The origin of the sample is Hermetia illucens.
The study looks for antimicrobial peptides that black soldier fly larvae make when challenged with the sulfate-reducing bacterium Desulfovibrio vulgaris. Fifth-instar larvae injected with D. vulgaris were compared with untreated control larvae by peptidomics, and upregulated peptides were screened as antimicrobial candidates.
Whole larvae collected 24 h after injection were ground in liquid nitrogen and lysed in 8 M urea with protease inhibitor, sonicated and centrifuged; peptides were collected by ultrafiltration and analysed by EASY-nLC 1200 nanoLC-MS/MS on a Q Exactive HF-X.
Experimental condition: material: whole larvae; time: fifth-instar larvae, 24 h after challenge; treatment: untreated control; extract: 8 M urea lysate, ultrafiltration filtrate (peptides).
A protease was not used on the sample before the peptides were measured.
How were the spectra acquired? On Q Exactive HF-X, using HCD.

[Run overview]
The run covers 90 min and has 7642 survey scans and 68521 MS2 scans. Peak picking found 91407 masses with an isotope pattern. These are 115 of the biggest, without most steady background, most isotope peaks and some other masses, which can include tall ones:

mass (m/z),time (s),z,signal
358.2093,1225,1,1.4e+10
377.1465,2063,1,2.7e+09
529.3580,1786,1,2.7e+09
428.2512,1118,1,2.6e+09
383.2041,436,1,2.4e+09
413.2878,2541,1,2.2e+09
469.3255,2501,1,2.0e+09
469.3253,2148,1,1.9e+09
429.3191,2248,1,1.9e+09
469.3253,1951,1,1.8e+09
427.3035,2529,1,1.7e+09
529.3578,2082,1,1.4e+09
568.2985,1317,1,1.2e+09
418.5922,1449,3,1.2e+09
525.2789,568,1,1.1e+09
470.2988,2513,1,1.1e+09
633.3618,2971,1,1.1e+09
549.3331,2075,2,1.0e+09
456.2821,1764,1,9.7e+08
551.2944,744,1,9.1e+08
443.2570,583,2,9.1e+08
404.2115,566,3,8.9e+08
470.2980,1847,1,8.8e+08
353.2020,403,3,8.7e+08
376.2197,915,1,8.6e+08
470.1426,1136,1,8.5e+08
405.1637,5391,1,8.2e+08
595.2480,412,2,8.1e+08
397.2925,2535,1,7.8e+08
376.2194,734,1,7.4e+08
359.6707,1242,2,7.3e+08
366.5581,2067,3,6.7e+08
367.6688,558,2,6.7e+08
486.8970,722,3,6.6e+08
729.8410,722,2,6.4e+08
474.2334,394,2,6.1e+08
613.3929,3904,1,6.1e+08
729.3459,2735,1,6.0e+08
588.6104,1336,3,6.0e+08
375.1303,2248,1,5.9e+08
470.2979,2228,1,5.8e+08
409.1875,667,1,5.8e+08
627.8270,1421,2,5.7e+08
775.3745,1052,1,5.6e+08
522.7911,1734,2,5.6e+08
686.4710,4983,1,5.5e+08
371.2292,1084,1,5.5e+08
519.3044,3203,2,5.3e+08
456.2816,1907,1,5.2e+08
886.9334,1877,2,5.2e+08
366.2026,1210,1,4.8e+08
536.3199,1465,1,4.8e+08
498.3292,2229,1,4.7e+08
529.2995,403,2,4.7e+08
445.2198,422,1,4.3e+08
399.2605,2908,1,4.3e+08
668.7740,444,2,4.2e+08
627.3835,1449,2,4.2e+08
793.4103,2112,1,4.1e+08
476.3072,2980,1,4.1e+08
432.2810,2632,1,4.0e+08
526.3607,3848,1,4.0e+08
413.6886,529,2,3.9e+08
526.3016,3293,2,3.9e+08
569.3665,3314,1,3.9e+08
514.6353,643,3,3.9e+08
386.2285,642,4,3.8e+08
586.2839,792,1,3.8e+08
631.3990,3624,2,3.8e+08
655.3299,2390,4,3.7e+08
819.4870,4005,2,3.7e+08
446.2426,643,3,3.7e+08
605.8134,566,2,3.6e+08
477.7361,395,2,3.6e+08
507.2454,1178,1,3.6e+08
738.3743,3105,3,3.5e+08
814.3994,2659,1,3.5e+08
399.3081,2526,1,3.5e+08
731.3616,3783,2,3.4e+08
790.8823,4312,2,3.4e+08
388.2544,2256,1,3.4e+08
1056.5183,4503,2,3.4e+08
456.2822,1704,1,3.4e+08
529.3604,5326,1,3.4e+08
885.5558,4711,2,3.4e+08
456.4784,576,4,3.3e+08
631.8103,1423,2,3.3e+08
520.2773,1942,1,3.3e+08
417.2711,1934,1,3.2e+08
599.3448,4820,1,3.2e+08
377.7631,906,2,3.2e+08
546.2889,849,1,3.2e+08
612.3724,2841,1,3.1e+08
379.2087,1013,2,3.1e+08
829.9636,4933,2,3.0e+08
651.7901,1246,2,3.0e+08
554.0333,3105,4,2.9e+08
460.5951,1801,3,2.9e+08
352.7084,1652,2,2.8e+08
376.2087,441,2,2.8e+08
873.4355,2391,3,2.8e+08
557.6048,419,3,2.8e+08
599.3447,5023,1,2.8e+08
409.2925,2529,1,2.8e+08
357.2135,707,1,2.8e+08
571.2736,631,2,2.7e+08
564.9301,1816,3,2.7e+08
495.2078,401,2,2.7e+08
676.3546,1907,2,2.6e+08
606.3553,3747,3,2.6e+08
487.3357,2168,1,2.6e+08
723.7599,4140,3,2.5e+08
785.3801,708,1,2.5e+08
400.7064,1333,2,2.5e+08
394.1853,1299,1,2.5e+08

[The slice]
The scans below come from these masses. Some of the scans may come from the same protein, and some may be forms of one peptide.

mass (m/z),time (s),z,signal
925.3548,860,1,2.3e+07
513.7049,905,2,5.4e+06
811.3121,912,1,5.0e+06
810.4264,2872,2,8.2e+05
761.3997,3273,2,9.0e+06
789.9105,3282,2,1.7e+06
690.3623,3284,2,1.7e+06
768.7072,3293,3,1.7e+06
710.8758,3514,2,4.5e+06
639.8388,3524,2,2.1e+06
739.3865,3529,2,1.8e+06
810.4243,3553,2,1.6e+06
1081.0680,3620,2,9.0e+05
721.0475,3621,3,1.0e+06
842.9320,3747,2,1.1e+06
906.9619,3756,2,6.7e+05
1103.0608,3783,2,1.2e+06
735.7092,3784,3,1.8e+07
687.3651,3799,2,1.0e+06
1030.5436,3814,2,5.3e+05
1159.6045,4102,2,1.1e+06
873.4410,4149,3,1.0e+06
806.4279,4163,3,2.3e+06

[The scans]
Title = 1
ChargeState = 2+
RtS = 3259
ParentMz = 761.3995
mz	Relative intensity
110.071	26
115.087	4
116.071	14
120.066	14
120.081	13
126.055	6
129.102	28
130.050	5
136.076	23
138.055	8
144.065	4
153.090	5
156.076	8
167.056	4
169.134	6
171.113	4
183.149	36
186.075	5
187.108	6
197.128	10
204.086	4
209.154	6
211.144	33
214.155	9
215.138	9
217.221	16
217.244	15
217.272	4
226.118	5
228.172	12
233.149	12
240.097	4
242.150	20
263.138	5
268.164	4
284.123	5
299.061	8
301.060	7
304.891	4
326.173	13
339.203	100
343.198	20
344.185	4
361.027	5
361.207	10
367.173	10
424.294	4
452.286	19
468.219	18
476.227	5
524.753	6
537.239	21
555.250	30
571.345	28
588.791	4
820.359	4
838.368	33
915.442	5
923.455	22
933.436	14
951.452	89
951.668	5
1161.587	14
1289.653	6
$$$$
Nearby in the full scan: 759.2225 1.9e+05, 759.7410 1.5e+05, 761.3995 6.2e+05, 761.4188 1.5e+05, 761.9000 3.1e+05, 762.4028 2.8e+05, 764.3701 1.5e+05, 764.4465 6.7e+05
Sequences that fit:
  AASHTSPEGIPIQLT	high, 99%
Interpreted peaks: y_1 = 120.07, y_2 = 233.15, y_3 = 361.21, y_5 = 571.35, b_4 = 367.17, b_5 = 468.22, b_6 = 555.25, b_9 = 838.37, b_10 = 951.45, b_10^2 = 476.23, b_11^2 = 524.75, b_12 = 1161.59, b_13 = 1289.65, y_2-H2O = 215.14, y_3-H2O = 343.20, y_3-NH3 = 344.19, b_6-H2O = 537.24, b_9-H2O = 820.36, b_10-H2O = 933.44, a_2 = 115.09, a_10 = 923.46, internal GI = 171.11, internal IP-CO = 183.15, internal IP = 211.14, internal IQ-CO = 214.16, internal IQ = 242.15, internal GIP = 268.16, internal PEG = 284.12, internal PIQ = 339.20, internal IPIQ = 452.29, immonium H = 110.07

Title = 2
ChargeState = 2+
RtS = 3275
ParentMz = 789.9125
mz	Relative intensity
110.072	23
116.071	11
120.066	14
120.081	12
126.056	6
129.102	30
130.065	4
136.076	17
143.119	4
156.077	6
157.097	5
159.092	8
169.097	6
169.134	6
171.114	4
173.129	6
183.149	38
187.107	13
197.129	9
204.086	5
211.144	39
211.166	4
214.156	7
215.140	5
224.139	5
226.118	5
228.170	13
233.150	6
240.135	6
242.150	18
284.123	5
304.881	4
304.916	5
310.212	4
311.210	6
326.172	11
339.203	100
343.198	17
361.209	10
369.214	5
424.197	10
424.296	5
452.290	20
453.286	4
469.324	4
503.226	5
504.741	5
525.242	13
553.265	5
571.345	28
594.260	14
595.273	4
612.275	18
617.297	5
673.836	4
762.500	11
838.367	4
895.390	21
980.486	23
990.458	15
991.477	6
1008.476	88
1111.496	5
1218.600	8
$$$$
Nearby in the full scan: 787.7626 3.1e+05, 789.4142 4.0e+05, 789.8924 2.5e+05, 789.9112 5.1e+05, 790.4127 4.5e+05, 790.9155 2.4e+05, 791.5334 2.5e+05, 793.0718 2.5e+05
Against scan 1, this peptide measures about 57.03 Da heavier. Shared peaks include that scan's y_1, y_2, y_3 and y_5. Shifted by that mass: that scan's b_4 to 424.20 (b_5 here), b_5 to 525.24 (b_6 here), b_6 to 612.28 (b_7 here), b_9 to 895.39 (b_10 here), b_10 to 1008.48 (b_11 here).
Sequences that fit:
  GAASHTSPEGIPIQLT	high, 99%
Interpreted peaks: y_1 = 120.07, y_2 = 233.15, y_3 = 361.21, y_5 = 571.35, b_5 = 424.20, b_6 = 525.24, b_7 = 612.28, b_9 = 838.37, b_10 = 895.39, b_11 = 1008.48, b_11^2 = 504.74, b_12^2 = 553.27, b_13 = 1218.60, b_14^2 = 673.84, y_2-H2O = 215.14, y_3-H2O = 343.20, b_7-H2O = 594.26, b_11-H2O = 990.46, a_11 = 980.49, internal PEG = 284.12, internal PIQ = 339.20, internal IPIQ = 452.29, immonium H = 110.07

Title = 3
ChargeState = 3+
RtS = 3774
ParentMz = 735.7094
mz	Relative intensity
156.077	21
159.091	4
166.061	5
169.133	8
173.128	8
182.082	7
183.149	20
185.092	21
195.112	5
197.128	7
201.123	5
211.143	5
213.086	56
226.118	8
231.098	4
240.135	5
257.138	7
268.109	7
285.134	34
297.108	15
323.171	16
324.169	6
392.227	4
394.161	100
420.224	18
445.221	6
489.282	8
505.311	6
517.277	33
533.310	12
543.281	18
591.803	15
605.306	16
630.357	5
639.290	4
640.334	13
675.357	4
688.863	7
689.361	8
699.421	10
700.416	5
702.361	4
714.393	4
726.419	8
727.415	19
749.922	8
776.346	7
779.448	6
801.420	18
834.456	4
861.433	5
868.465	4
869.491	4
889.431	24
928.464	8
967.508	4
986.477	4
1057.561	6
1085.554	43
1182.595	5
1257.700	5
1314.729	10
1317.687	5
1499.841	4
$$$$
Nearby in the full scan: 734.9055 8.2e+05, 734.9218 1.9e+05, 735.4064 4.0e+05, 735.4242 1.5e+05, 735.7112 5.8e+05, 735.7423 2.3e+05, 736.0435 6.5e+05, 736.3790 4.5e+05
Sequences that fit:
  FHPEGAHLPVPPPPQPIPDY	high, 99%
Interpreted peaks: y_1 = 182.08, y_2 = 297.11, y_3 = 394.16, b_2 = 285.13, b_6 = 639.29, b_7 = 776.35, b_8 = 889.43, b_8^2 = 445.22, b_9 = 986.48, b_10 = 1085.55, b_10^2 = 543.28, b_11 = 1182.60, b_11^2 = 591.80, b_12^2 = 640.33, b_13^2 = 688.86, b_15^2 = 801.42, a_2 = 257.14, a_8 = 861.43, a_10 = 1057.56, internal PV-CO = 169.13, internal LP-CO = 183.15, internal PD-CO = 185.09, internal PP = 195.11, internal PV = 197.13, internal LP = 211.14, internal PD = 213.09, internal PQ = 226.12, internal PPQ = 323.17, internal PPPQ = 420.22, internal PPPPQ = 517.28, internal PPQPI = 533.31, internal PEGAHL = 605.31, internal PPPQPI = 630.36, b_13^2+i = 689.36

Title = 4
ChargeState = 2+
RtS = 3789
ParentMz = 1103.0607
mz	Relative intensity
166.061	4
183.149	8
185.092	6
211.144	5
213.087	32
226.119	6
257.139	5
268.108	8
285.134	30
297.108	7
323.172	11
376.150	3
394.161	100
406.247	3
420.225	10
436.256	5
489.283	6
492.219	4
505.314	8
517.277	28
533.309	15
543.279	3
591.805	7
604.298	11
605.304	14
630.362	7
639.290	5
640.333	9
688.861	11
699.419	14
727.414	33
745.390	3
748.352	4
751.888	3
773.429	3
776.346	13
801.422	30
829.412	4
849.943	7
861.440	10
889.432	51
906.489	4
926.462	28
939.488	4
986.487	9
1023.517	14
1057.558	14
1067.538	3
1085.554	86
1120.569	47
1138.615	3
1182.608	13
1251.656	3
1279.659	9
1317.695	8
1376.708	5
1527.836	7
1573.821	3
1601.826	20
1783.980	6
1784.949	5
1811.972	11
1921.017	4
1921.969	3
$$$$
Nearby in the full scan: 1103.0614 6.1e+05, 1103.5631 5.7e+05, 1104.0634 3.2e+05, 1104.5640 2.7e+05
Same neutral mass as scan 3, at another charge and at about the same time. Recurring here: that scan's b_10^2, b_11, b_11^2, b_12^2, b_13^2, b_15^2, y_2 and y_3.
Sequences that fit:
  FHPEGAHLPVPPPPQPIPDY	high, 99%
Interpreted peaks: y_2 = 297.11, y_3 = 394.16, y_5 = 604.30, y_7 = 829.41, y_8 = 926.46, y_9 = 1023.52, y_10 = 1120.57, b_2 = 285.13, b_6 = 639.29, b_7 = 776.35, b_8 = 889.43, b_9 = 986.49, b_10 = 1085.55, b_10^2 = 543.28, b_11 = 1182.61, b_11^2 = 591.81, b_12 = 1279.66, b_12^2 = 640.33, b_13 = 1376.71, b_13^2 = 688.86, b_15 = 1601.83, b_15^2 = 801.42, b_16^2 = 849.94, b_17 = 1811.97, b_17^2 = 906.49, y_3-H2O = 376.15, b_10-H2O = 1067.54, a_2 = 257.14, a_7 = 748.35, a_8 = 861.44, a_10 = 1057.56, a_12 = 1251.66, a_15 = 1573.82, internal LP-CO = 183.15, internal PD-CO = 185.09, internal LP = 211.14, internal PD = 213.09, internal PQ = 226.12, internal PPQ = 323.17, internal PPPQ = 420.23, internal PQPI = 436.26, internal PEGAH = 492.22, internal PPPPQ = 517.28, internal PPQPI = 533.31, internal PEGAHL = 605.30, internal PPPQPI = 630.36

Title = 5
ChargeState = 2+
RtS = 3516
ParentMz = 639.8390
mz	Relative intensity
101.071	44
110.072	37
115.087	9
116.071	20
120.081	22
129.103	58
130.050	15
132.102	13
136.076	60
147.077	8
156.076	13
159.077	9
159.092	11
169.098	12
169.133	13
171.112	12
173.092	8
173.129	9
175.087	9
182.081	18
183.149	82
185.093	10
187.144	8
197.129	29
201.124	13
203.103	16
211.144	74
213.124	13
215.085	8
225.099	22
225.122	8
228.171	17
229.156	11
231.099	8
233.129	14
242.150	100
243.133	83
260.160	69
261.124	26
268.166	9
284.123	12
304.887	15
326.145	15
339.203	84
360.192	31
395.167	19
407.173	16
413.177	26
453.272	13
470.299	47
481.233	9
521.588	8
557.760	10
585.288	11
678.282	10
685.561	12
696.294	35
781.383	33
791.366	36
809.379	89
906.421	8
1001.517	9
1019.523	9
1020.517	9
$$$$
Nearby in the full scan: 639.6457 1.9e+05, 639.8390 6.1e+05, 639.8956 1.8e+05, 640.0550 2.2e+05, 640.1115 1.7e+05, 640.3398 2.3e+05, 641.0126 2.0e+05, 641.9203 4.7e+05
Sequences that fit:
  SHTSPEGIPIQL	high, 99%
Interpreted peaks: y_1 = 132.10, y_2 = 260.16, y_4 = 470.30, b_2 = 225.10, b_3 = 326.15, b_4 = 413.18, b_7 = 696.29, b_8 = 809.38, b_9 = 906.42, b_10 = 1019.52, y_2-H2O = 242.15, y_2-NH3 = 243.13, y_4-NH3 = 453.27, b_4-H2O = 395.17, b_7-H2O = 678.28, b_8-H2O = 791.37, b_10-H2O = 1001.52, a_8 = 781.38, internal GIP = 268.17, internal PEG = 284.12, internal PIQ = 339.20, immonium Q = 101.07, immonium H = 110.07, b_10+i = 1020.52

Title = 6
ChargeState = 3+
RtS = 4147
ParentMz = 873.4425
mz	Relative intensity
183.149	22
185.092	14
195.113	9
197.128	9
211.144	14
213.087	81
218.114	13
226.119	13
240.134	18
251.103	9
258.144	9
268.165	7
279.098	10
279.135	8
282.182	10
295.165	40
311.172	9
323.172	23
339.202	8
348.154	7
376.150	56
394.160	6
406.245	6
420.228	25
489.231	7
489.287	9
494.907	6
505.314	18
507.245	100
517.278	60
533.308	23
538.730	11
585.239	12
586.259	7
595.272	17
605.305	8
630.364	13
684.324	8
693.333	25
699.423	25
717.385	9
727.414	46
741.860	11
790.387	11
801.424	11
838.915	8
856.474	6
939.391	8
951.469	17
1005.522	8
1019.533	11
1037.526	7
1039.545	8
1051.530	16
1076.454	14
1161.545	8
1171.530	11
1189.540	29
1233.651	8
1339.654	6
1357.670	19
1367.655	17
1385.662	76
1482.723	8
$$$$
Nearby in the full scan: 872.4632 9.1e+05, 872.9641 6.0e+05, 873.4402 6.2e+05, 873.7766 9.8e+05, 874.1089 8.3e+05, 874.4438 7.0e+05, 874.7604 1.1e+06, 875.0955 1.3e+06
Sequences that fit:
  ENGFHPEGAHLPVPPPPQPIPDYI	fairly high, 90%
Interpreted peaks: y_2 = 295.17, y_4 = 507.25, y_6 = 717.39, y_9 = 1039.55, y_11 = 1233.65, b_5 = 585.24, b_9 = 939.39, b_10 = 1076.45, b_10^2 = 538.73, b_11 = 1189.54, b_11^2 = 595.27, b_13 = 1385.66, b_13^2 = 693.33, b_14 = 1482.72, b_14^2 = 741.86, b_15^2 = 790.39, b_16^2 = 838.92, b_18^2 = 951.47, y_4-H2O = 489.23, b_11-H2O = 1171.53, b_13-H2O = 1367.66, b_13-H2O^2 = 684.32, a_11 = 1161.55, a_13 = 1357.67, internal LP-CO = 183.15, internal PD-CO = 185.09, internal PP = 195.11, internal PV = 197.13, internal LP = 211.14, internal PD = 213.09, internal PQ = 226.12, internal DY-CO = 251.10, internal DY = 279.10, internal PPQ = 323.17, internal QPI = 339.20, internal PDY = 376.15, internal PPPPQ = 517.28, internal PPQPI = 533.31, internal PEGAHL = 605.31, internal PPPQPI = 630.36

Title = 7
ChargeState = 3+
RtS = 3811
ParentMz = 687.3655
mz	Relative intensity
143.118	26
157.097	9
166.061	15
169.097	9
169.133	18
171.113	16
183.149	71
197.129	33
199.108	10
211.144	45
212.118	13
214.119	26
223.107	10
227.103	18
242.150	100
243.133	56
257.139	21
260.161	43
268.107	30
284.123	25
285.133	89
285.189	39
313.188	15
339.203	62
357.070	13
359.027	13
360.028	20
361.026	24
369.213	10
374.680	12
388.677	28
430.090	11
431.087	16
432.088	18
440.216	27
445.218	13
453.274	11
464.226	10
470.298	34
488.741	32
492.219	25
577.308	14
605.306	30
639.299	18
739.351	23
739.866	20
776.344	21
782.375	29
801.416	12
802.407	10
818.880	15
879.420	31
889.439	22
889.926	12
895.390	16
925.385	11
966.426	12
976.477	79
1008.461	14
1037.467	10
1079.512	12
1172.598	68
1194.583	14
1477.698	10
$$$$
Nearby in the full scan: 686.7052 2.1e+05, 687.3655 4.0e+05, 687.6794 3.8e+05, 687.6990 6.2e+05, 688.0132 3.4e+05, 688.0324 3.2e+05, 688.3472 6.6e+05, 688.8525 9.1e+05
Relative to scan 5, the neutral mass is about 781.41 Da heavier. Shared peaks include scan 5's y_2 and y_4. Shifted by that mass: scan 5's b_4 to 1194.58 (b_14 here), b_7 to 1477.70 (b_17 here).
Sequences that fit:
  VGGVQAAGAASHTSPEGIPIQL	fairly high, 90%
Interpreted peaks: y_2 = 260.16, y_4 = 470.30, b_2 = 157.10, b_3 = 214.12, b_4 = 313.19, b_14 = 1194.58, b_17 = 1477.70, b_17^2 = 739.35, y_2-H2O = 242.15, y_2-NH3 = 243.13, y_4-NH3 = 453.27, y_17-H2O^2 = 801.42

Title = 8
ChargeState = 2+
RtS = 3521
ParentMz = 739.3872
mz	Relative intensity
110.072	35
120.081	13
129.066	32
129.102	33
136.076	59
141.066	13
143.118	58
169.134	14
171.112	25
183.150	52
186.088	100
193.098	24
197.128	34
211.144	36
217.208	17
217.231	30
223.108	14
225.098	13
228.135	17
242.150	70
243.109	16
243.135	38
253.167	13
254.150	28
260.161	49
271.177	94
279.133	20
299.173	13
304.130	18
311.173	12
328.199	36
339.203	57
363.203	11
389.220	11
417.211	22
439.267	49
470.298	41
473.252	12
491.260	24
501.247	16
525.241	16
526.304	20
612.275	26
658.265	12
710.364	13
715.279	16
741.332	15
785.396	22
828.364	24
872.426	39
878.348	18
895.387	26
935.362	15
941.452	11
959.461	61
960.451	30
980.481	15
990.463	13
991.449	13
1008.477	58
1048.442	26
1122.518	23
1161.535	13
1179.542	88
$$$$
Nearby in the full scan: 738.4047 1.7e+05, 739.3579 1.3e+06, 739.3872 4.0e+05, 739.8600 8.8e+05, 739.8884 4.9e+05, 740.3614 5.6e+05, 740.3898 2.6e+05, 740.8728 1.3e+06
Against scan 2, the neutral mass is about 101.05 Da lighter. Recurring here: that scan's b_6, b_7, b_10 and b_11. Moved by the same mass: scan 2's y_3 to 260.16 (y_2 here), y_5 to 470.30 (y_4 here).
Sequences that fit:
  GAASHTSPEGIPIQL	fairly high, 90%
Interpreted peaks: y_2 = 260.16, y_4 = 470.30, b_2 = 129.07, b_6 = 525.24, b_7 = 612.28, b_10 = 895.39, b_11 = 1008.48, y_2-H2O = 242.15, y_2-NH3 = 243.14, b_11-H2O = 990.46, a_11 = 980.48, immonium H = 110.07

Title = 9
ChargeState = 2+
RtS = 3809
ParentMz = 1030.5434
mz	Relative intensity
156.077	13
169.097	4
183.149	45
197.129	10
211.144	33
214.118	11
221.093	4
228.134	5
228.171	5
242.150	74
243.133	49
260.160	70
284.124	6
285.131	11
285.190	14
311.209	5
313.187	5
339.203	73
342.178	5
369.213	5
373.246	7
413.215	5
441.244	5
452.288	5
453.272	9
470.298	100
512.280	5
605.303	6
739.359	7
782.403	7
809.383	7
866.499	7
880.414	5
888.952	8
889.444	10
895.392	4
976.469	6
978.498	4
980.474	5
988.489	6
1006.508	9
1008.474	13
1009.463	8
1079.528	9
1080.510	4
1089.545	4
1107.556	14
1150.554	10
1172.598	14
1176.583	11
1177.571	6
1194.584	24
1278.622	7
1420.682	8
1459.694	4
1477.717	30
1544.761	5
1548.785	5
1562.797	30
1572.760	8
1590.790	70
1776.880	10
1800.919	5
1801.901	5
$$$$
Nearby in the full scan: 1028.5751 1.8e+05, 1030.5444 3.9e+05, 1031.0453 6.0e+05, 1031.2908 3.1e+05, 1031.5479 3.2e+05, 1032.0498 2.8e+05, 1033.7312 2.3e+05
The same neutral mass as scan 7, at another charge and at about the same time. Shared peaks include that scan's b_3, b_4, b_14, b_17, b_17^2, y_2 and y_4.
Sequences that fit:
  VGGVQAAGAASHTSPEGIPIQL	high, 99%
Interpreted peaks: y_2 = 260.16, y_3 = 373.25, y_4 = 470.30, y_8 = 866.50, y_16 = 1548.79, b_3 = 214.12, b_4 = 313.19, b_5 = 441.24, b_6 = 512.28, b_12 = 1006.51, b_13 = 1107.56, b_14 = 1194.58, b_16 = 1420.68, b_17 = 1477.72, b_17^2 = 739.36, b_18 = 1590.79, b_20 = 1800.92, y_2-H2O = 242.15, y_2-NH3 = 243.13, y_4-H2O = 452.29, y_4-NH3 = 453.27, b_12-H2O = 988.49, b_13-H2O = 1089.55, b_14-H2O = 1176.58, b_14-NH3 = 1177.57, b_17-H2O = 1459.69, b_18-H2O = 1572.76, a_4 = 285.19, a_18 = 1562.80, internal IP-CO = 183.15, internal IP = 211.14, internal VQ = 228.13, internal PEG = 284.12, internal PIQ = 339.20, internal GGVQ = 342.18

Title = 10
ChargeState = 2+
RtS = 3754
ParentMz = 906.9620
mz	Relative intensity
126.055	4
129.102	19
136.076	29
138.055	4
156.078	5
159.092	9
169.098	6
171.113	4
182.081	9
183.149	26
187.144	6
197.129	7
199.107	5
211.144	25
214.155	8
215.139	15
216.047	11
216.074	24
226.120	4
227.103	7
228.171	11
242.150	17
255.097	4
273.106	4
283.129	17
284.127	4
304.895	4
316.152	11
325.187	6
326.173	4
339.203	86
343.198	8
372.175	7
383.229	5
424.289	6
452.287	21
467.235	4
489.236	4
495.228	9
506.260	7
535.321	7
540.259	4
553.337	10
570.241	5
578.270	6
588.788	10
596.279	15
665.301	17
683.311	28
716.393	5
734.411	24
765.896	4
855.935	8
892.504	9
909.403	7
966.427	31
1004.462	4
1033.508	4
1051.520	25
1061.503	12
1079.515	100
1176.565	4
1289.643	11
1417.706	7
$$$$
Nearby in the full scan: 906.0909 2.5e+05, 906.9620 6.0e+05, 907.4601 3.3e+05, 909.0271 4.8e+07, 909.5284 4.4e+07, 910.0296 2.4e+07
Sequences that fit:
  AGAASHTSPEGIPIQLTY	high, 99%
Interpreted peaks: y_1 = 182.08, y_2 = 283.13, y_6 = 734.41, b_6 = 495.23, b_7 = 596.28, b_8 = 683.31, b_10 = 909.40, b_11 = 966.43, b_12 = 1079.52, b_12^2 = 540.26, b_13 = 1176.57, b_13^2 = 588.79, b_14 = 1289.64, b_15 = 1417.71, b_16^2 = 765.90, y_4-H2O = 506.26, y_6-H2O = 716.39, b_7-H2O = 578.27, b_8-H2O = 665.30, b_12-H2O = 1061.50, a_6 = 467.24, a_12 = 1051.52, internal GI = 171.11, internal IP-CO = 183.15, internal LT-CO = 187.14, internal LT-H2O = 197.13, internal PE-CO = 199.11, internal IP = 211.14, internal IQ-CO = 214.16, internal LT = 215.14, internal PE = 227.10, internal IQ = 242.15, internal QLT-H2O = 325.19, internal PIQ = 339.20, internal QLT = 343.20, internal IPIQ = 452.29, internal PIQLT = 553.34, immonium Y = 136.08

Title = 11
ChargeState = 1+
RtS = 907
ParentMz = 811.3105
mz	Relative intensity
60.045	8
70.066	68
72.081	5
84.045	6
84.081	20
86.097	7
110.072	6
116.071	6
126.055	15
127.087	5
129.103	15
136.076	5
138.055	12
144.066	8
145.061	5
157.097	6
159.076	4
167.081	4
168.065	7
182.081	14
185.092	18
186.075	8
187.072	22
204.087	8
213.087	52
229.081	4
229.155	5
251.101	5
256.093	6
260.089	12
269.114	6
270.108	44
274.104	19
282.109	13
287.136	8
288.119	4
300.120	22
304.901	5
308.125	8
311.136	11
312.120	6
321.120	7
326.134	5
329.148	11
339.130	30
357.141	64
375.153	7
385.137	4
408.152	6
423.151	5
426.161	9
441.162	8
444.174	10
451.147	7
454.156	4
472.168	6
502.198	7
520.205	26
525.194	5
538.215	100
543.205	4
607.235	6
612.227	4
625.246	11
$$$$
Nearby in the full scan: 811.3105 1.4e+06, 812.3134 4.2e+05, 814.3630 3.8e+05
Sequences that fit:
  DASPDGSY	high, 98%
Interpreted peaks: y_1 = 182.08, y_2 = 269.11, y_3 = 326.13, y_4 = 441.16, y_5 = 538.22, y_6 = 625.25, b_2 = 187.07, b_3 = 274.10, b_6 = 543.21, y_2-H2O = 251.10, y_3-H2O = 308.13, y_4-H2O = 423.15, y_5-H2O = 520.21, y_6-H2O = 607.24, b_6-H2O = 525.19, b_7-H2O = 612.23, a_2 = 159.08, internal DGS = 260.09, internal PDG = 270.11, internal SPD-H2O = 282.11, internal SPD = 300.12, internal SPDG = 357.14, immonium S = 60.05, immonium P = 70.07, immonium Y = 136.08

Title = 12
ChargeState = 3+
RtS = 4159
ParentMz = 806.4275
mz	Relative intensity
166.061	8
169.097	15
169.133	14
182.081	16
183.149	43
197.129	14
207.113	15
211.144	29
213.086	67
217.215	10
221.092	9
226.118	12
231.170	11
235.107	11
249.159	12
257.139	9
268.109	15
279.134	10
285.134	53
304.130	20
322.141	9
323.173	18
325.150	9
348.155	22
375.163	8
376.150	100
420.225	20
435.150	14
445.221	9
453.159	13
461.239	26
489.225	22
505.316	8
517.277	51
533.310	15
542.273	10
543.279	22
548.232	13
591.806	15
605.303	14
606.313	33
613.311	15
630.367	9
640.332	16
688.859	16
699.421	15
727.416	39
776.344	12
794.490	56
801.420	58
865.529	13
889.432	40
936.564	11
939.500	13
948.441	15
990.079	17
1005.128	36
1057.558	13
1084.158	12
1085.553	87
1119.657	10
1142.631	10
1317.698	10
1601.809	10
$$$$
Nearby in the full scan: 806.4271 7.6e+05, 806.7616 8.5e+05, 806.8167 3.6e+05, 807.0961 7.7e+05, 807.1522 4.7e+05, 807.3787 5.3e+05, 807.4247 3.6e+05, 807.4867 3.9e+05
Against scan 4, the neutral mass is about 212.15 Da heavier. Shared peaks include scan 4's b_8, b_10, b_10^2, b_11^2, b_12^2, b_13^2, b_15 and b_15^2. Moved by the same mass: that scan's y_3 to 606.31 (y_5 here).
Sequences that fit:
  FHPEGAHLPVPPPPQPIPDYIV	fairly high, 90%
Interpreted peaks: y_2 = 231.17, y_5 = 606.31, b_2 = 285.13, b_7 = 776.34, b_8 = 889.43, b_8^2 = 445.22, b_10 = 1085.55, b_10^2 = 543.28, b_11^2 = 591.81, b_12^2 = 640.33, b_13^2 = 688.86, b_15 = 1601.81, b_15^2 = 801.42, a_2 = 257.14, a_10 = 1057.56, internal PPQ = 323.17, internal PDY = 376.15, internal PPPQ = 420.23, internal PPPPQ = 517.28, internal PPQPI = 533.31, internal PEGAHL = 605.30

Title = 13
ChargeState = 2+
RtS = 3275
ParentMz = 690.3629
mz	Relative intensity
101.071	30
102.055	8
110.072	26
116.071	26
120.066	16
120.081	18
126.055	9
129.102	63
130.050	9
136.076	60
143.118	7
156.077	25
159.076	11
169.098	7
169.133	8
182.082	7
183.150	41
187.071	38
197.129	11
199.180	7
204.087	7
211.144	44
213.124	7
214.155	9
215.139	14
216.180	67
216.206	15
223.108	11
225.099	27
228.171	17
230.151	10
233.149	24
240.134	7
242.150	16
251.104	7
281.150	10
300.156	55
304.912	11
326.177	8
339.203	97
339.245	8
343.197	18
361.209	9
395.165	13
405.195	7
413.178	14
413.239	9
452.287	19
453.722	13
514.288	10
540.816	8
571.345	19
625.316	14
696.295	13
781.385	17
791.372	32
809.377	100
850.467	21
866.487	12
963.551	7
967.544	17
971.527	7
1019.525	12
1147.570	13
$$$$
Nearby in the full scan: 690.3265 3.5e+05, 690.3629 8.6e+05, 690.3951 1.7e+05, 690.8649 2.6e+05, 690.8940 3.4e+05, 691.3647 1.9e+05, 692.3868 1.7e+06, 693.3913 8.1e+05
Relative to scan 5, the neutral mass is about 101.05 Da heavier. Recurring here: that scan's b_2, b_4, b_7, b_8 and b_10. Shifted by that mass: that scan's y_1 to 233.15 (y_2 here), y_2 to 361.21 (y_3 here), y_4 to 571.35 (y_5 here).
Sequences that fit:
  SHTSPEGIPIQLT	high, 99%
Interpreted peaks: y_1 = 120.07, y_2 = 233.15, y_3 = 361.21, y_5 = 571.35, y_9 = 967.54, b_2 = 225.10, b_4 = 413.18, b_7 = 696.30, b_8 = 809.38, b_8^2 = 405.20, b_9^2 = 453.72, b_10 = 1019.53, b_11 = 1147.57, y_1-H2O = 102.06, y_2-H2O = 215.14, y_3-H2O = 343.20, b_4-H2O = 395.17, b_8-H2O = 791.37, a_8 = 781.39, internal EGI = 300.16, internal PIQ = 339.20, internal IPIQ = 452.29, immonium Q = 101.07, immonium H = 110.07

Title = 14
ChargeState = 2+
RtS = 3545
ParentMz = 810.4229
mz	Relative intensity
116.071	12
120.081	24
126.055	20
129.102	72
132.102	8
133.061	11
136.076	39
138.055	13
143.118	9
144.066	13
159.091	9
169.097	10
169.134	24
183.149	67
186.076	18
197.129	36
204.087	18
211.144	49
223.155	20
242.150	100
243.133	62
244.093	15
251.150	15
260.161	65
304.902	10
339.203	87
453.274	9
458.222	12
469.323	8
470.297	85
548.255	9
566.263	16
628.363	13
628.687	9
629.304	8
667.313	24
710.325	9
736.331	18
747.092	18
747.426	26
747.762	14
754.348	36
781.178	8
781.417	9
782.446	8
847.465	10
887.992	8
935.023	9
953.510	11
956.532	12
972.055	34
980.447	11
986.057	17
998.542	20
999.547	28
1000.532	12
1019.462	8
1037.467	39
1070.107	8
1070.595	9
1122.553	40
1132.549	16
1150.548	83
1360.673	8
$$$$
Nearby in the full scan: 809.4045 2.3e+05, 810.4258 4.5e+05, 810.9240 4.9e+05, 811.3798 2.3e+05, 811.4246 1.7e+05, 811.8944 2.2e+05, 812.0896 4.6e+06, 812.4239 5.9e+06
Against scan 8, the neutral mass is about 142.07 Da heavier. The peaks in common include scan 8's y_2 and y_4. Moved by the same mass: scan 8's b_6 to 667.31 (b_8 here), b_7 to 754.35 (b_9 here), b_10 to 1037.47 (b_12 here), b_11 to 1150.55 (b_13 here).
Sequences that fit:
  AAGAASHTSPEGIPIQL	high, 99%
Interpreted peaks: y_1 = 132.10, y_2 = 260.16, y_4 = 470.30, b_7 = 566.26, b_8 = 667.31, b_9 = 754.35, b_11 = 980.45, b_12 = 1037.47, b_13 = 1150.55, b_15 = 1360.67, y_2-H2O = 242.15, y_2-NH3 = 243.13, y_4-NH3 = 453.27, b_7-H2O = 548.26, b_9-H2O = 736.33, b_12-H2O = 1019.46, b_13-H2O = 1132.55, a_13 = 1122.55, internal PIQ = 339.20

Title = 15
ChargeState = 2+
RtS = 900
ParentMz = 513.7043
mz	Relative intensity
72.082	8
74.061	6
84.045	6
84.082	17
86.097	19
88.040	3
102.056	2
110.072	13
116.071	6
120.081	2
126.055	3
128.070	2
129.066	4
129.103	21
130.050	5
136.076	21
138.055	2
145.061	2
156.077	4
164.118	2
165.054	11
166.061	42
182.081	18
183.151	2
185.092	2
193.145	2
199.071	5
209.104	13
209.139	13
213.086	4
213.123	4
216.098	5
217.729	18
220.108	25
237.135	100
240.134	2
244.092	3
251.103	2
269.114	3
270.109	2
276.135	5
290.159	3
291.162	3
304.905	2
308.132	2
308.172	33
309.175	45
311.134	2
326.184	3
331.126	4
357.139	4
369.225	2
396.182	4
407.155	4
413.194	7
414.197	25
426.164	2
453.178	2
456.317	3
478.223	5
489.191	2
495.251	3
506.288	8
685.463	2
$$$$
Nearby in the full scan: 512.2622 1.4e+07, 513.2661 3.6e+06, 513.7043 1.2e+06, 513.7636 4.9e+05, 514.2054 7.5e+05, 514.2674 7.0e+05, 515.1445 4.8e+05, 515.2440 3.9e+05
Relative to scan 11, this peptide measures about 215.09 Da heavier. The peaks in common include that scan's y_1 and y_2. Shifted by that mass: scan 11's b_3 to 489.19 (b_5 here).
Sequences that fit:
  TNDASPDGSY	fairly high, 90%
Interpreted peaks: y_1 = 182.08, y_2 = 269.11, b_2 = 216.10, b_3 = 331.13, b_5 = 489.19, y_2-H2O = 251.10, b_2-NH3 = 199.07, a_1 = 74.06, immonium D = 88.04, immonium Y = 136.08

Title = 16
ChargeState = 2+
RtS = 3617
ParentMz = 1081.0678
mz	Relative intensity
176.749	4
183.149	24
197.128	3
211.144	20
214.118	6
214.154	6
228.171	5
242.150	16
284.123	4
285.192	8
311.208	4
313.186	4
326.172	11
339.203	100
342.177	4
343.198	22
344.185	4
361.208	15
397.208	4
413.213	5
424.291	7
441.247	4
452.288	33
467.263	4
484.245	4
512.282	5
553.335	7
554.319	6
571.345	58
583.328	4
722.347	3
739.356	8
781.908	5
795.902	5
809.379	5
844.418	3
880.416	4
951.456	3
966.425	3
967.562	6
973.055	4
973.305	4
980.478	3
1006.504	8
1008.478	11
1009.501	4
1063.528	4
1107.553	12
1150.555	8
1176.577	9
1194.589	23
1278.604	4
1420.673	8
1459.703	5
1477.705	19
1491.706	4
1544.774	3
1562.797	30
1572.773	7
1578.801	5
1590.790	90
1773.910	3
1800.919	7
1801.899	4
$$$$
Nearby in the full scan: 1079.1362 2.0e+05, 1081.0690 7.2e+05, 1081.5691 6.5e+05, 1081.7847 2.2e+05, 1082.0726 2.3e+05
Compared with scan 7, this peptide measures about 101.05 Da heavier. The peaks in common include that scan's b_3, b_4, b_14, b_17 and b_17^2. Moved by the same mass: scan 7's y_2 to 361.21 (y_3 here), y_4 to 571.35 (y_5 here).
Sequences that fit:
  VGGVQAAGAASHTSPEGIPIQLT	high, 99%
Interpreted peaks: y_3 = 361.21, y_5 = 571.35, y_16 = 1578.80, b_3 = 214.12, b_4 = 313.19, b_5 = 441.25, b_6 = 512.28, b_12 = 1006.50, b_13 = 1107.55, b_14 = 1194.59, b_16 = 1420.67, b_17 = 1477.71, b_17^2 = 739.36, b_18 = 1590.79, b_18^2 = 795.90, b_19^2 = 844.42, b_20 = 1800.92, y_3-H2O = 343.20, y_3-NH3 = 344.19, y_5-H2O = 553.34, y_5-NH3 = 554.32, b_14-H2O = 1176.58, b_17-H2O = 1459.70, b_18-H2O = 1572.77, a_4 = 285.19, a_18 = 1562.80, internal IP-CO = 183.15, internal IP = 211.14, internal IQ-CO = 214.15, internal IQ = 242.15, internal PEG = 284.12, internal PIQ = 339.20, internal GGVQ = 342.18, internal PEGI = 397.21, internal IPIQ = 452.29

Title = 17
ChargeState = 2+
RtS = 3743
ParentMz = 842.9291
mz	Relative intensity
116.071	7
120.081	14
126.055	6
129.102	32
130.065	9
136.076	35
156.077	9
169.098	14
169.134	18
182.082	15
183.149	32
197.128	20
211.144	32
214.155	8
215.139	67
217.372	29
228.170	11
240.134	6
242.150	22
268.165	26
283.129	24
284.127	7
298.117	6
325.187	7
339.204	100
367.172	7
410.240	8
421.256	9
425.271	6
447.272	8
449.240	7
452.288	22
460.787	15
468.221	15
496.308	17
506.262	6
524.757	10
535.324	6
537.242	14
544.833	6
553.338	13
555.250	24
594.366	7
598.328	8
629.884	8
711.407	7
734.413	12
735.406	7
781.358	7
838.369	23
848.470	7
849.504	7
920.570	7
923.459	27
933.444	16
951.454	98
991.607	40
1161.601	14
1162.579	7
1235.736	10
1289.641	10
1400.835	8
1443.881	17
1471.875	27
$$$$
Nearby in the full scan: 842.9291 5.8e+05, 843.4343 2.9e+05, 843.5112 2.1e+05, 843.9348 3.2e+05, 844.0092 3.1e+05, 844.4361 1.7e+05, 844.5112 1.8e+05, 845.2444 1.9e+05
Against scan 10, the neutral mass is about 128.07 Da lighter. The peaks in common include that scan's y_1, y_2 and y_6. Shifted by that mass: scan 10's b_6 to 367.17 (b_4 here), b_7 to 468.22 (b_5 here), b_8 to 555.25 (b_6 here), b_11 to 838.37 (b_9 here), b_12 to 951.45 (b_10 here).
Sequences that fit:
  AASHTSPEGIPIQLTY	high, 99%
Interpreted peaks: y_1 = 182.08, y_2 = 283.13, y_6 = 734.41, b_4 = 367.17, b_5 = 468.22, b_6 = 555.25, b_8 = 781.36, b_9 = 838.37, b_10 = 951.45, b_11^2 = 524.76, b_12 = 1161.60, b_13 = 1289.64, y_4-H2O = 506.26, b_6-H2O = 537.24, b_10-H2O = 933.44, a_10 = 923.46, internal GIP = 268.17, internal PEG = 284.13, internal PIQ = 339.20, internal IPIQ = 452.29, internal PIQLT = 553.34, immonium Y = 136.08

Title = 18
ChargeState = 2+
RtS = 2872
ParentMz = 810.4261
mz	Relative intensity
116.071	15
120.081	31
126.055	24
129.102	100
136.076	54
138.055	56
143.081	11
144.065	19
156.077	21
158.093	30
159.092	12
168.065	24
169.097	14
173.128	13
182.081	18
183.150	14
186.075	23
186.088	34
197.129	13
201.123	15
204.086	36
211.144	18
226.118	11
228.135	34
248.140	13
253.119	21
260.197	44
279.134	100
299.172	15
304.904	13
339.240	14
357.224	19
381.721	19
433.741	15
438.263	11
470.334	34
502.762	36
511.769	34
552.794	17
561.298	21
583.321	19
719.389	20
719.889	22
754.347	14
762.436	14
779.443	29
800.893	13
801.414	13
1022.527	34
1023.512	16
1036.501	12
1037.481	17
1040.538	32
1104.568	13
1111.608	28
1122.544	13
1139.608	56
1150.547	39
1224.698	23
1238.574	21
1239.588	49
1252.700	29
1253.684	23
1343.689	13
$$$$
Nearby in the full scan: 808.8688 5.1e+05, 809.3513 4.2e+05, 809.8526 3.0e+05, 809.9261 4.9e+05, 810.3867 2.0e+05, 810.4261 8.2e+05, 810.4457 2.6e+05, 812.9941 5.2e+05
Same precursor as scan 14, but 11 min earlier. The peaks in common include scan 14's b_9, b_12 and b_13.
Sequences that fit:
  AAGAASHTSPEGIPIQL	fairly high, 85%
Interpreted peaks: b_2 = 143.08, b_9 = 754.35, b_12 = 1037.48, b_13 = 1150.55, p-H2O^2 = 801.41

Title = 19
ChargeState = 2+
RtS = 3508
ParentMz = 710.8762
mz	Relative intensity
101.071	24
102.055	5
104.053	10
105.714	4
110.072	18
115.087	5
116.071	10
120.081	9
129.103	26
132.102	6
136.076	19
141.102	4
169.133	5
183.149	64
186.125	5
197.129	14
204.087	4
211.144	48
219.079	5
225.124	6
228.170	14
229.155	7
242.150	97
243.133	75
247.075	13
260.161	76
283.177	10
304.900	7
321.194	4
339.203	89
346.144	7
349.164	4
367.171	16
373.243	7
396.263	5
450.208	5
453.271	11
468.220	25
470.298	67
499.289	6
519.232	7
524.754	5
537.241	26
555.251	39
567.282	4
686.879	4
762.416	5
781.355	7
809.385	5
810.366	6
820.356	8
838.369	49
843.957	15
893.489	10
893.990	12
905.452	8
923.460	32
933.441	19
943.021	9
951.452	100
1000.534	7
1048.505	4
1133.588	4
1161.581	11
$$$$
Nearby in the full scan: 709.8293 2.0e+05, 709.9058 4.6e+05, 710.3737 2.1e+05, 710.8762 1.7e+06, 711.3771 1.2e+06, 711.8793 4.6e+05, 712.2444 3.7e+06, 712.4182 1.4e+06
Compared with scan 8, the neutral mass is about 57.02 Da lighter. Shared peaks include scan 8's y_2 and y_4. Moved by the same mass: that scan's b_6 to 468.22 (b_5 here), b_7 to 555.25 (b_6 here), b_10 to 838.37 (b_9 here), b_11 to 951.45 (b_10 here).
Sequences that fit:
  AASHTSPEGIPIQL	high, 99%
Interpreted peaks: y_1 = 132.10, y_2 = 260.16, y_3 = 373.24, y_4 = 470.30, b_4 = 367.17, b_5 = 468.22, b_6 = 555.25, b_8 = 781.36, b_9 = 838.37, b_10 = 951.45, b_11 = 1048.51, b_11^2 = 524.75, b_12 = 1161.58, y_2-H2O = 242.15, y_2-NH3 = 243.13, y_4-NH3 = 453.27, b_4-H2O = 349.16, b_5-H2O = 450.21, b_6-H2O = 537.24, b_9-H2O = 820.36, b_10-H2O = 933.44, a_2 = 115.09, a_10 = 923.46, a_12 = 1133.59, internal IP-CO = 183.15, internal IP = 211.14, internal PIQ = 339.20, immonium Q = 101.07, immonium E = 102.06, immonium H = 110.07

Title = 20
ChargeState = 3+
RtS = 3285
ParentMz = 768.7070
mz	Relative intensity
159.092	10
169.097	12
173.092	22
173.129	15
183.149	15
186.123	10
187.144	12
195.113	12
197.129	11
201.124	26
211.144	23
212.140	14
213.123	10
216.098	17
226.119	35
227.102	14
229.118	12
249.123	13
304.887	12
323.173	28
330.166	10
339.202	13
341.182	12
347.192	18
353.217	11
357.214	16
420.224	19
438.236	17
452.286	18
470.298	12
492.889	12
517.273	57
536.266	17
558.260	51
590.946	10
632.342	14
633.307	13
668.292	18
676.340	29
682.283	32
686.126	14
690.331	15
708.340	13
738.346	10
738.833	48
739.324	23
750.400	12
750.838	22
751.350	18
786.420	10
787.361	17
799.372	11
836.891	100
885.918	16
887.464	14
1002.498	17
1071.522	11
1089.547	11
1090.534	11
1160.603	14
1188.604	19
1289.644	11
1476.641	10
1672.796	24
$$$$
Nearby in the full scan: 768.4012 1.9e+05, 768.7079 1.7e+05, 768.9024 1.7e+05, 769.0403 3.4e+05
Sequences that fit:
  TADENGFHPEGAHLPVPPPPQP	fairly high, 90%
Interpreted peaks: y_3 = 341.18, y_4 = 438.24, y_6 = 632.34, y_17^2 = 887.46, b_2 = 173.09, b_13^2 = 682.28, b_14 = 1476.64, b_14^2 = 738.83, b_15^2 = 787.36, b_16 = 1672.80, b_16^2 = 836.89, y_2-H2O = 226.12, y_2-NH3 = 227.10, y_3-H2O = 323.17, y_4-H2O = 420.22

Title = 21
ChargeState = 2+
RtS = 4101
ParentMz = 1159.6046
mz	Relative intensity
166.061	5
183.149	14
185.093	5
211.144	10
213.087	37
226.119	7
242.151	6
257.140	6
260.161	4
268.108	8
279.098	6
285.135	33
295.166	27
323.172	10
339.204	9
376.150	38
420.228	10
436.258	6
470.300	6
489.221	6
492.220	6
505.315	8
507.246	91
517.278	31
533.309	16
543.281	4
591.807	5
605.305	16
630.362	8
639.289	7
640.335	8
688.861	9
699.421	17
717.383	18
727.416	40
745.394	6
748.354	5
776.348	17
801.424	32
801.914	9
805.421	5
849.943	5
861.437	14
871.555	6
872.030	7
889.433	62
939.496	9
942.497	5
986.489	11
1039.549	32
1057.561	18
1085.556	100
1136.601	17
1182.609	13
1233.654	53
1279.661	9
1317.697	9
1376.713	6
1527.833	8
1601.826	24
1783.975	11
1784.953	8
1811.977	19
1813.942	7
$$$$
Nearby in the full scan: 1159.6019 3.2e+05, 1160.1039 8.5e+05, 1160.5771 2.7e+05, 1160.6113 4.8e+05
Relative to scan 12, the neutral mass is about 99.07 Da lighter. The peaks in common include scan 12's b_8, b_10, b_10^2, b_11^2, b_12^2, b_13^2, b_15 and b_15^2. Shifted by that mass: scan 12's y_5 to 507.25 (y_4 here).
Sequences that fit:
  FHPEGAHLPVPPPPQPIPDYI	high, 99%
Interpreted peaks: y_2 = 295.17, y_4 = 507.25, y_6 = 717.38, y_8 = 942.50, y_9 = 1039.55, y_10 = 1136.60, y_11 = 1233.65, b_2 = 285.14, b_6 = 639.29, b_7 = 776.35, b_8 = 889.43, b_9 = 986.49, b_10 = 1085.56, b_10^2 = 543.28, b_11 = 1182.61, b_11^2 = 591.81, b_12 = 1279.66, b_12^2 = 640.34, b_13 = 1376.71, b_13^2 = 688.86, b_15 = 1601.83, b_15^2 = 801.42, b_16^2 = 849.94, b_17 = 1811.98, a_2 = 257.14, a_7 = 748.35, a_8 = 861.44, a_10 = 1057.56, a_17 = 1783.98, internal LP-CO = 183.15, internal PD-CO = 185.09, internal LP = 211.14, internal PD = 213.09, internal PQ = 226.12, internal DY = 279.10, internal PPQ = 323.17, internal QPI = 339.20, internal PDY = 376.15, internal PPPQ = 420.23, internal PQPI = 436.26, internal PEGAH = 492.22, internal PPPPQ = 517.28, internal PPQPI = 533.31, internal PEGAHL = 605.31, internal PPPQPI = 630.36

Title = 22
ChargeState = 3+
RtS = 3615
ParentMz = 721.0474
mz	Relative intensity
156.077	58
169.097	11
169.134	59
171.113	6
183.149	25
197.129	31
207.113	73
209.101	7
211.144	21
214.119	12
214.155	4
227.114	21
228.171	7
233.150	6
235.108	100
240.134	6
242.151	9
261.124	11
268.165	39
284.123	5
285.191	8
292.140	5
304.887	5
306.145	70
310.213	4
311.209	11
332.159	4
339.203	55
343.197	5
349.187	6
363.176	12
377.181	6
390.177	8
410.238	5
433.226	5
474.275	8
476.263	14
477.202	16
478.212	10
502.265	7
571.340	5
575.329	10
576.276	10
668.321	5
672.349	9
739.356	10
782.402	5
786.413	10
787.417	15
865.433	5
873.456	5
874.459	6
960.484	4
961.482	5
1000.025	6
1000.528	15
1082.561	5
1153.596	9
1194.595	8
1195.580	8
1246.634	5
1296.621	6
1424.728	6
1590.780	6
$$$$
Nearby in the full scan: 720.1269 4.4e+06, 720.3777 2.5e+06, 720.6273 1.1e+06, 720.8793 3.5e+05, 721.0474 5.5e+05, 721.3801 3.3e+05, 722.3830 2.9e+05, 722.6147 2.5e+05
The same neutral mass as scan 16, at another charge and at about the same time. Shared peaks include that scan's b_3, b_14, b_17^2, b_18 and y_5.
Sequences that fit:
  VGGVQAAGAASHTSPEGIPIQLT	fairly high, 90%
Interpreted peaks: y_2 = 233.15, y_5 = 571.34, b_3 = 214.12, b_10 = 782.40, b_14 = 1194.60, b_17^2 = 739.36, b_18 = 1590.78, y_3-H2O = 343.20

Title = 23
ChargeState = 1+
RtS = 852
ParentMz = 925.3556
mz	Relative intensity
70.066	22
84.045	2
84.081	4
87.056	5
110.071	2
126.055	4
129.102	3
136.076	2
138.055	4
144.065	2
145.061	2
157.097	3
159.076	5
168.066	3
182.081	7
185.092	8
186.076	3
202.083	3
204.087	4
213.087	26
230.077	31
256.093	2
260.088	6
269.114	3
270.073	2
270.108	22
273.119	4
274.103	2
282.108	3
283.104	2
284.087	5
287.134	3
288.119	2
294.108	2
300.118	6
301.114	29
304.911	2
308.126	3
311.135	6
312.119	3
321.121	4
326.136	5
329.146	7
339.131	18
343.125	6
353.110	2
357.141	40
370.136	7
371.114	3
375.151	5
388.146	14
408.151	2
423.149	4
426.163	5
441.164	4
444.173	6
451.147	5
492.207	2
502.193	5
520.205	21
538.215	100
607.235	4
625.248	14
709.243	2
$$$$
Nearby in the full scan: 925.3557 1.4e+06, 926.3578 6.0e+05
Compared with scan 15, the neutral mass is about 101.05 Da lighter. Shared peaks include that scan's y_1 and y_2. Moved by the same mass: that scan's b_3 to 230.08 (b_2 here), b_5 to 388.15 (b_4 here).
Sequences that fit:
  NDASPDGSY	high, 99%
Interpreted peaks: y_1 = 182.08, y_2 = 269.11, y_3 = 326.14, y_4 = 441.16, y_5 = 538.22, y_6 = 625.25, b_2 = 230.08, b_3 = 301.11, b_4 = 388.15, y_3-H2O = 308.13, y_4-H2O = 423.15, y_5-H2O = 520.21, y_6-H2O = 607.24, b_4-H2O = 370.14, a_1 = 87.06, a_2 = 202.08, a_3 = 273.12, internal GS = 145.06, internal SP-CO = 157.10, internal AS = 159.08, internal SP = 185.09, internal PD = 213.09, internal DAS-H2O = 256.09, internal DGS = 260.09, internal PDG = 270.11, internal DAS = 274.10, internal SPD-H2O = 282.11, internal SPD = 300.12, internal SPDG = 357.14, immonium P = 70.07, immonium Y = 136.08

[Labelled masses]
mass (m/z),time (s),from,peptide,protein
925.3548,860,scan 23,NDASPDGSY,Pupal cuticle protein Edg-78E (A0A7R8Z2C7)
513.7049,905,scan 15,TNDASPDGSY,Pupal cuticle protein Edg-78E (A0A7R8Z2C7)
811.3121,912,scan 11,DASPDGSY,Pupal cuticle protein Edg-78E (A0A7R8Z2C7)
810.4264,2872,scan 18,AAGAASHTSPEGIPIQL,Pupal cuticle protein Edg-78E (A0A7R8Z2C7)
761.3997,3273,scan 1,AASHTSPEGIPIQLT,Pupal cuticle protein Edg-78E (A0A7R8Z2C7)
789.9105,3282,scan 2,GAASHTSPEGIPIQLT,Pupal cuticle protein Edg-78E (A0A7R8Z2C7)
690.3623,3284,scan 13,SHTSPEGIPIQLT,Pupal cuticle protein Edg-78E (A0A7R8Z2C7)
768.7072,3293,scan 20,TADENGFHPEGAHLPVPPPPQP,Pupal cuticle protein Edg-78E (A0A7R8Z2C7)
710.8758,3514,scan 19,AASHTSPEGIPIQL,Pupal cuticle protein Edg-78E (A0A7R8Z2C7)
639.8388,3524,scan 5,SHTSPEGIPIQL,Pupal cuticle protein Edg-78E (A0A7R8Z2C7)
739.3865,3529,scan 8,GAASHTSPEGIPIQL,Pupal cuticle protein Edg-78E (A0A7R8Z2C7)
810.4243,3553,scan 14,AAGAASHTSPEGIPIQL,Pupal cuticle protein Edg-78E (A0A7R8Z2C7)
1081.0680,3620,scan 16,VGGVQAAGAASHTSPEGIPIQLT,Pupal cuticle protein Edg-78E (A0A7R8Z2C7)
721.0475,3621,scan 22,VGGVQAAGAASHTSPEGIPIQLT,Pupal cuticle protein Edg-78E (A0A7R8Z2C7)
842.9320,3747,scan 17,AASHTSPEGIPIQLTY,Pupal cuticle protein Edg-78E (A0A7R8Z2C7)
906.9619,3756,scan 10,AGAASHTSPEGIPIQLTY,Pupal cuticle protein Edg-78E (A0A7R8Z2C7)
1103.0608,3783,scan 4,FHPEGAHLPVPPPPQPIPDY,Pupal cuticle protein Edg-78E (A0A7R8Z2C7)
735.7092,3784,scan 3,FHPEGAHLPVPPPPQPIPDY,Pupal cuticle protein Edg-78E (A0A7R8Z2C7)
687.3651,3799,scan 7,VGGVQAAGAASHTSPEGIPIQL,Pupal cuticle protein Edg-78E (A0A7R8Z2C7)
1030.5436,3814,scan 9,VGGVQAAGAASHTSPEGIPIQL,Pupal cuticle protein Edg-78E (A0A7R8Z2C7)
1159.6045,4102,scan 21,FHPEGAHLPVPPPPQPIPDYI,Pupal cuticle protein Edg-78E (A0A7R8Z2C7)
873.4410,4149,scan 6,ENGFHPEGAHLPVPPPPQPIPDYI,Pupal cuticle protein Edg-78E (A0A7R8Z2C7)
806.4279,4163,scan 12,FHPEGAHLPVPPPPQPIPDYIV,Pupal cuticle protein Edg-78E (A0A7R8Z2C7)

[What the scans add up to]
- Scans 1, 2, 3, 4, 5, 6, 7, 8, 9, 10, 11, 12, 13, 14, 15, 16, 17, 18, 19, 20, 21, 22 and 23: 19 peptides of Pupal cuticle protein Edg-78E (HERILL_LOCUS13159, A0A7R8Z2C7). These scans cover residues 30-39 and 56-107 of its 129 residues.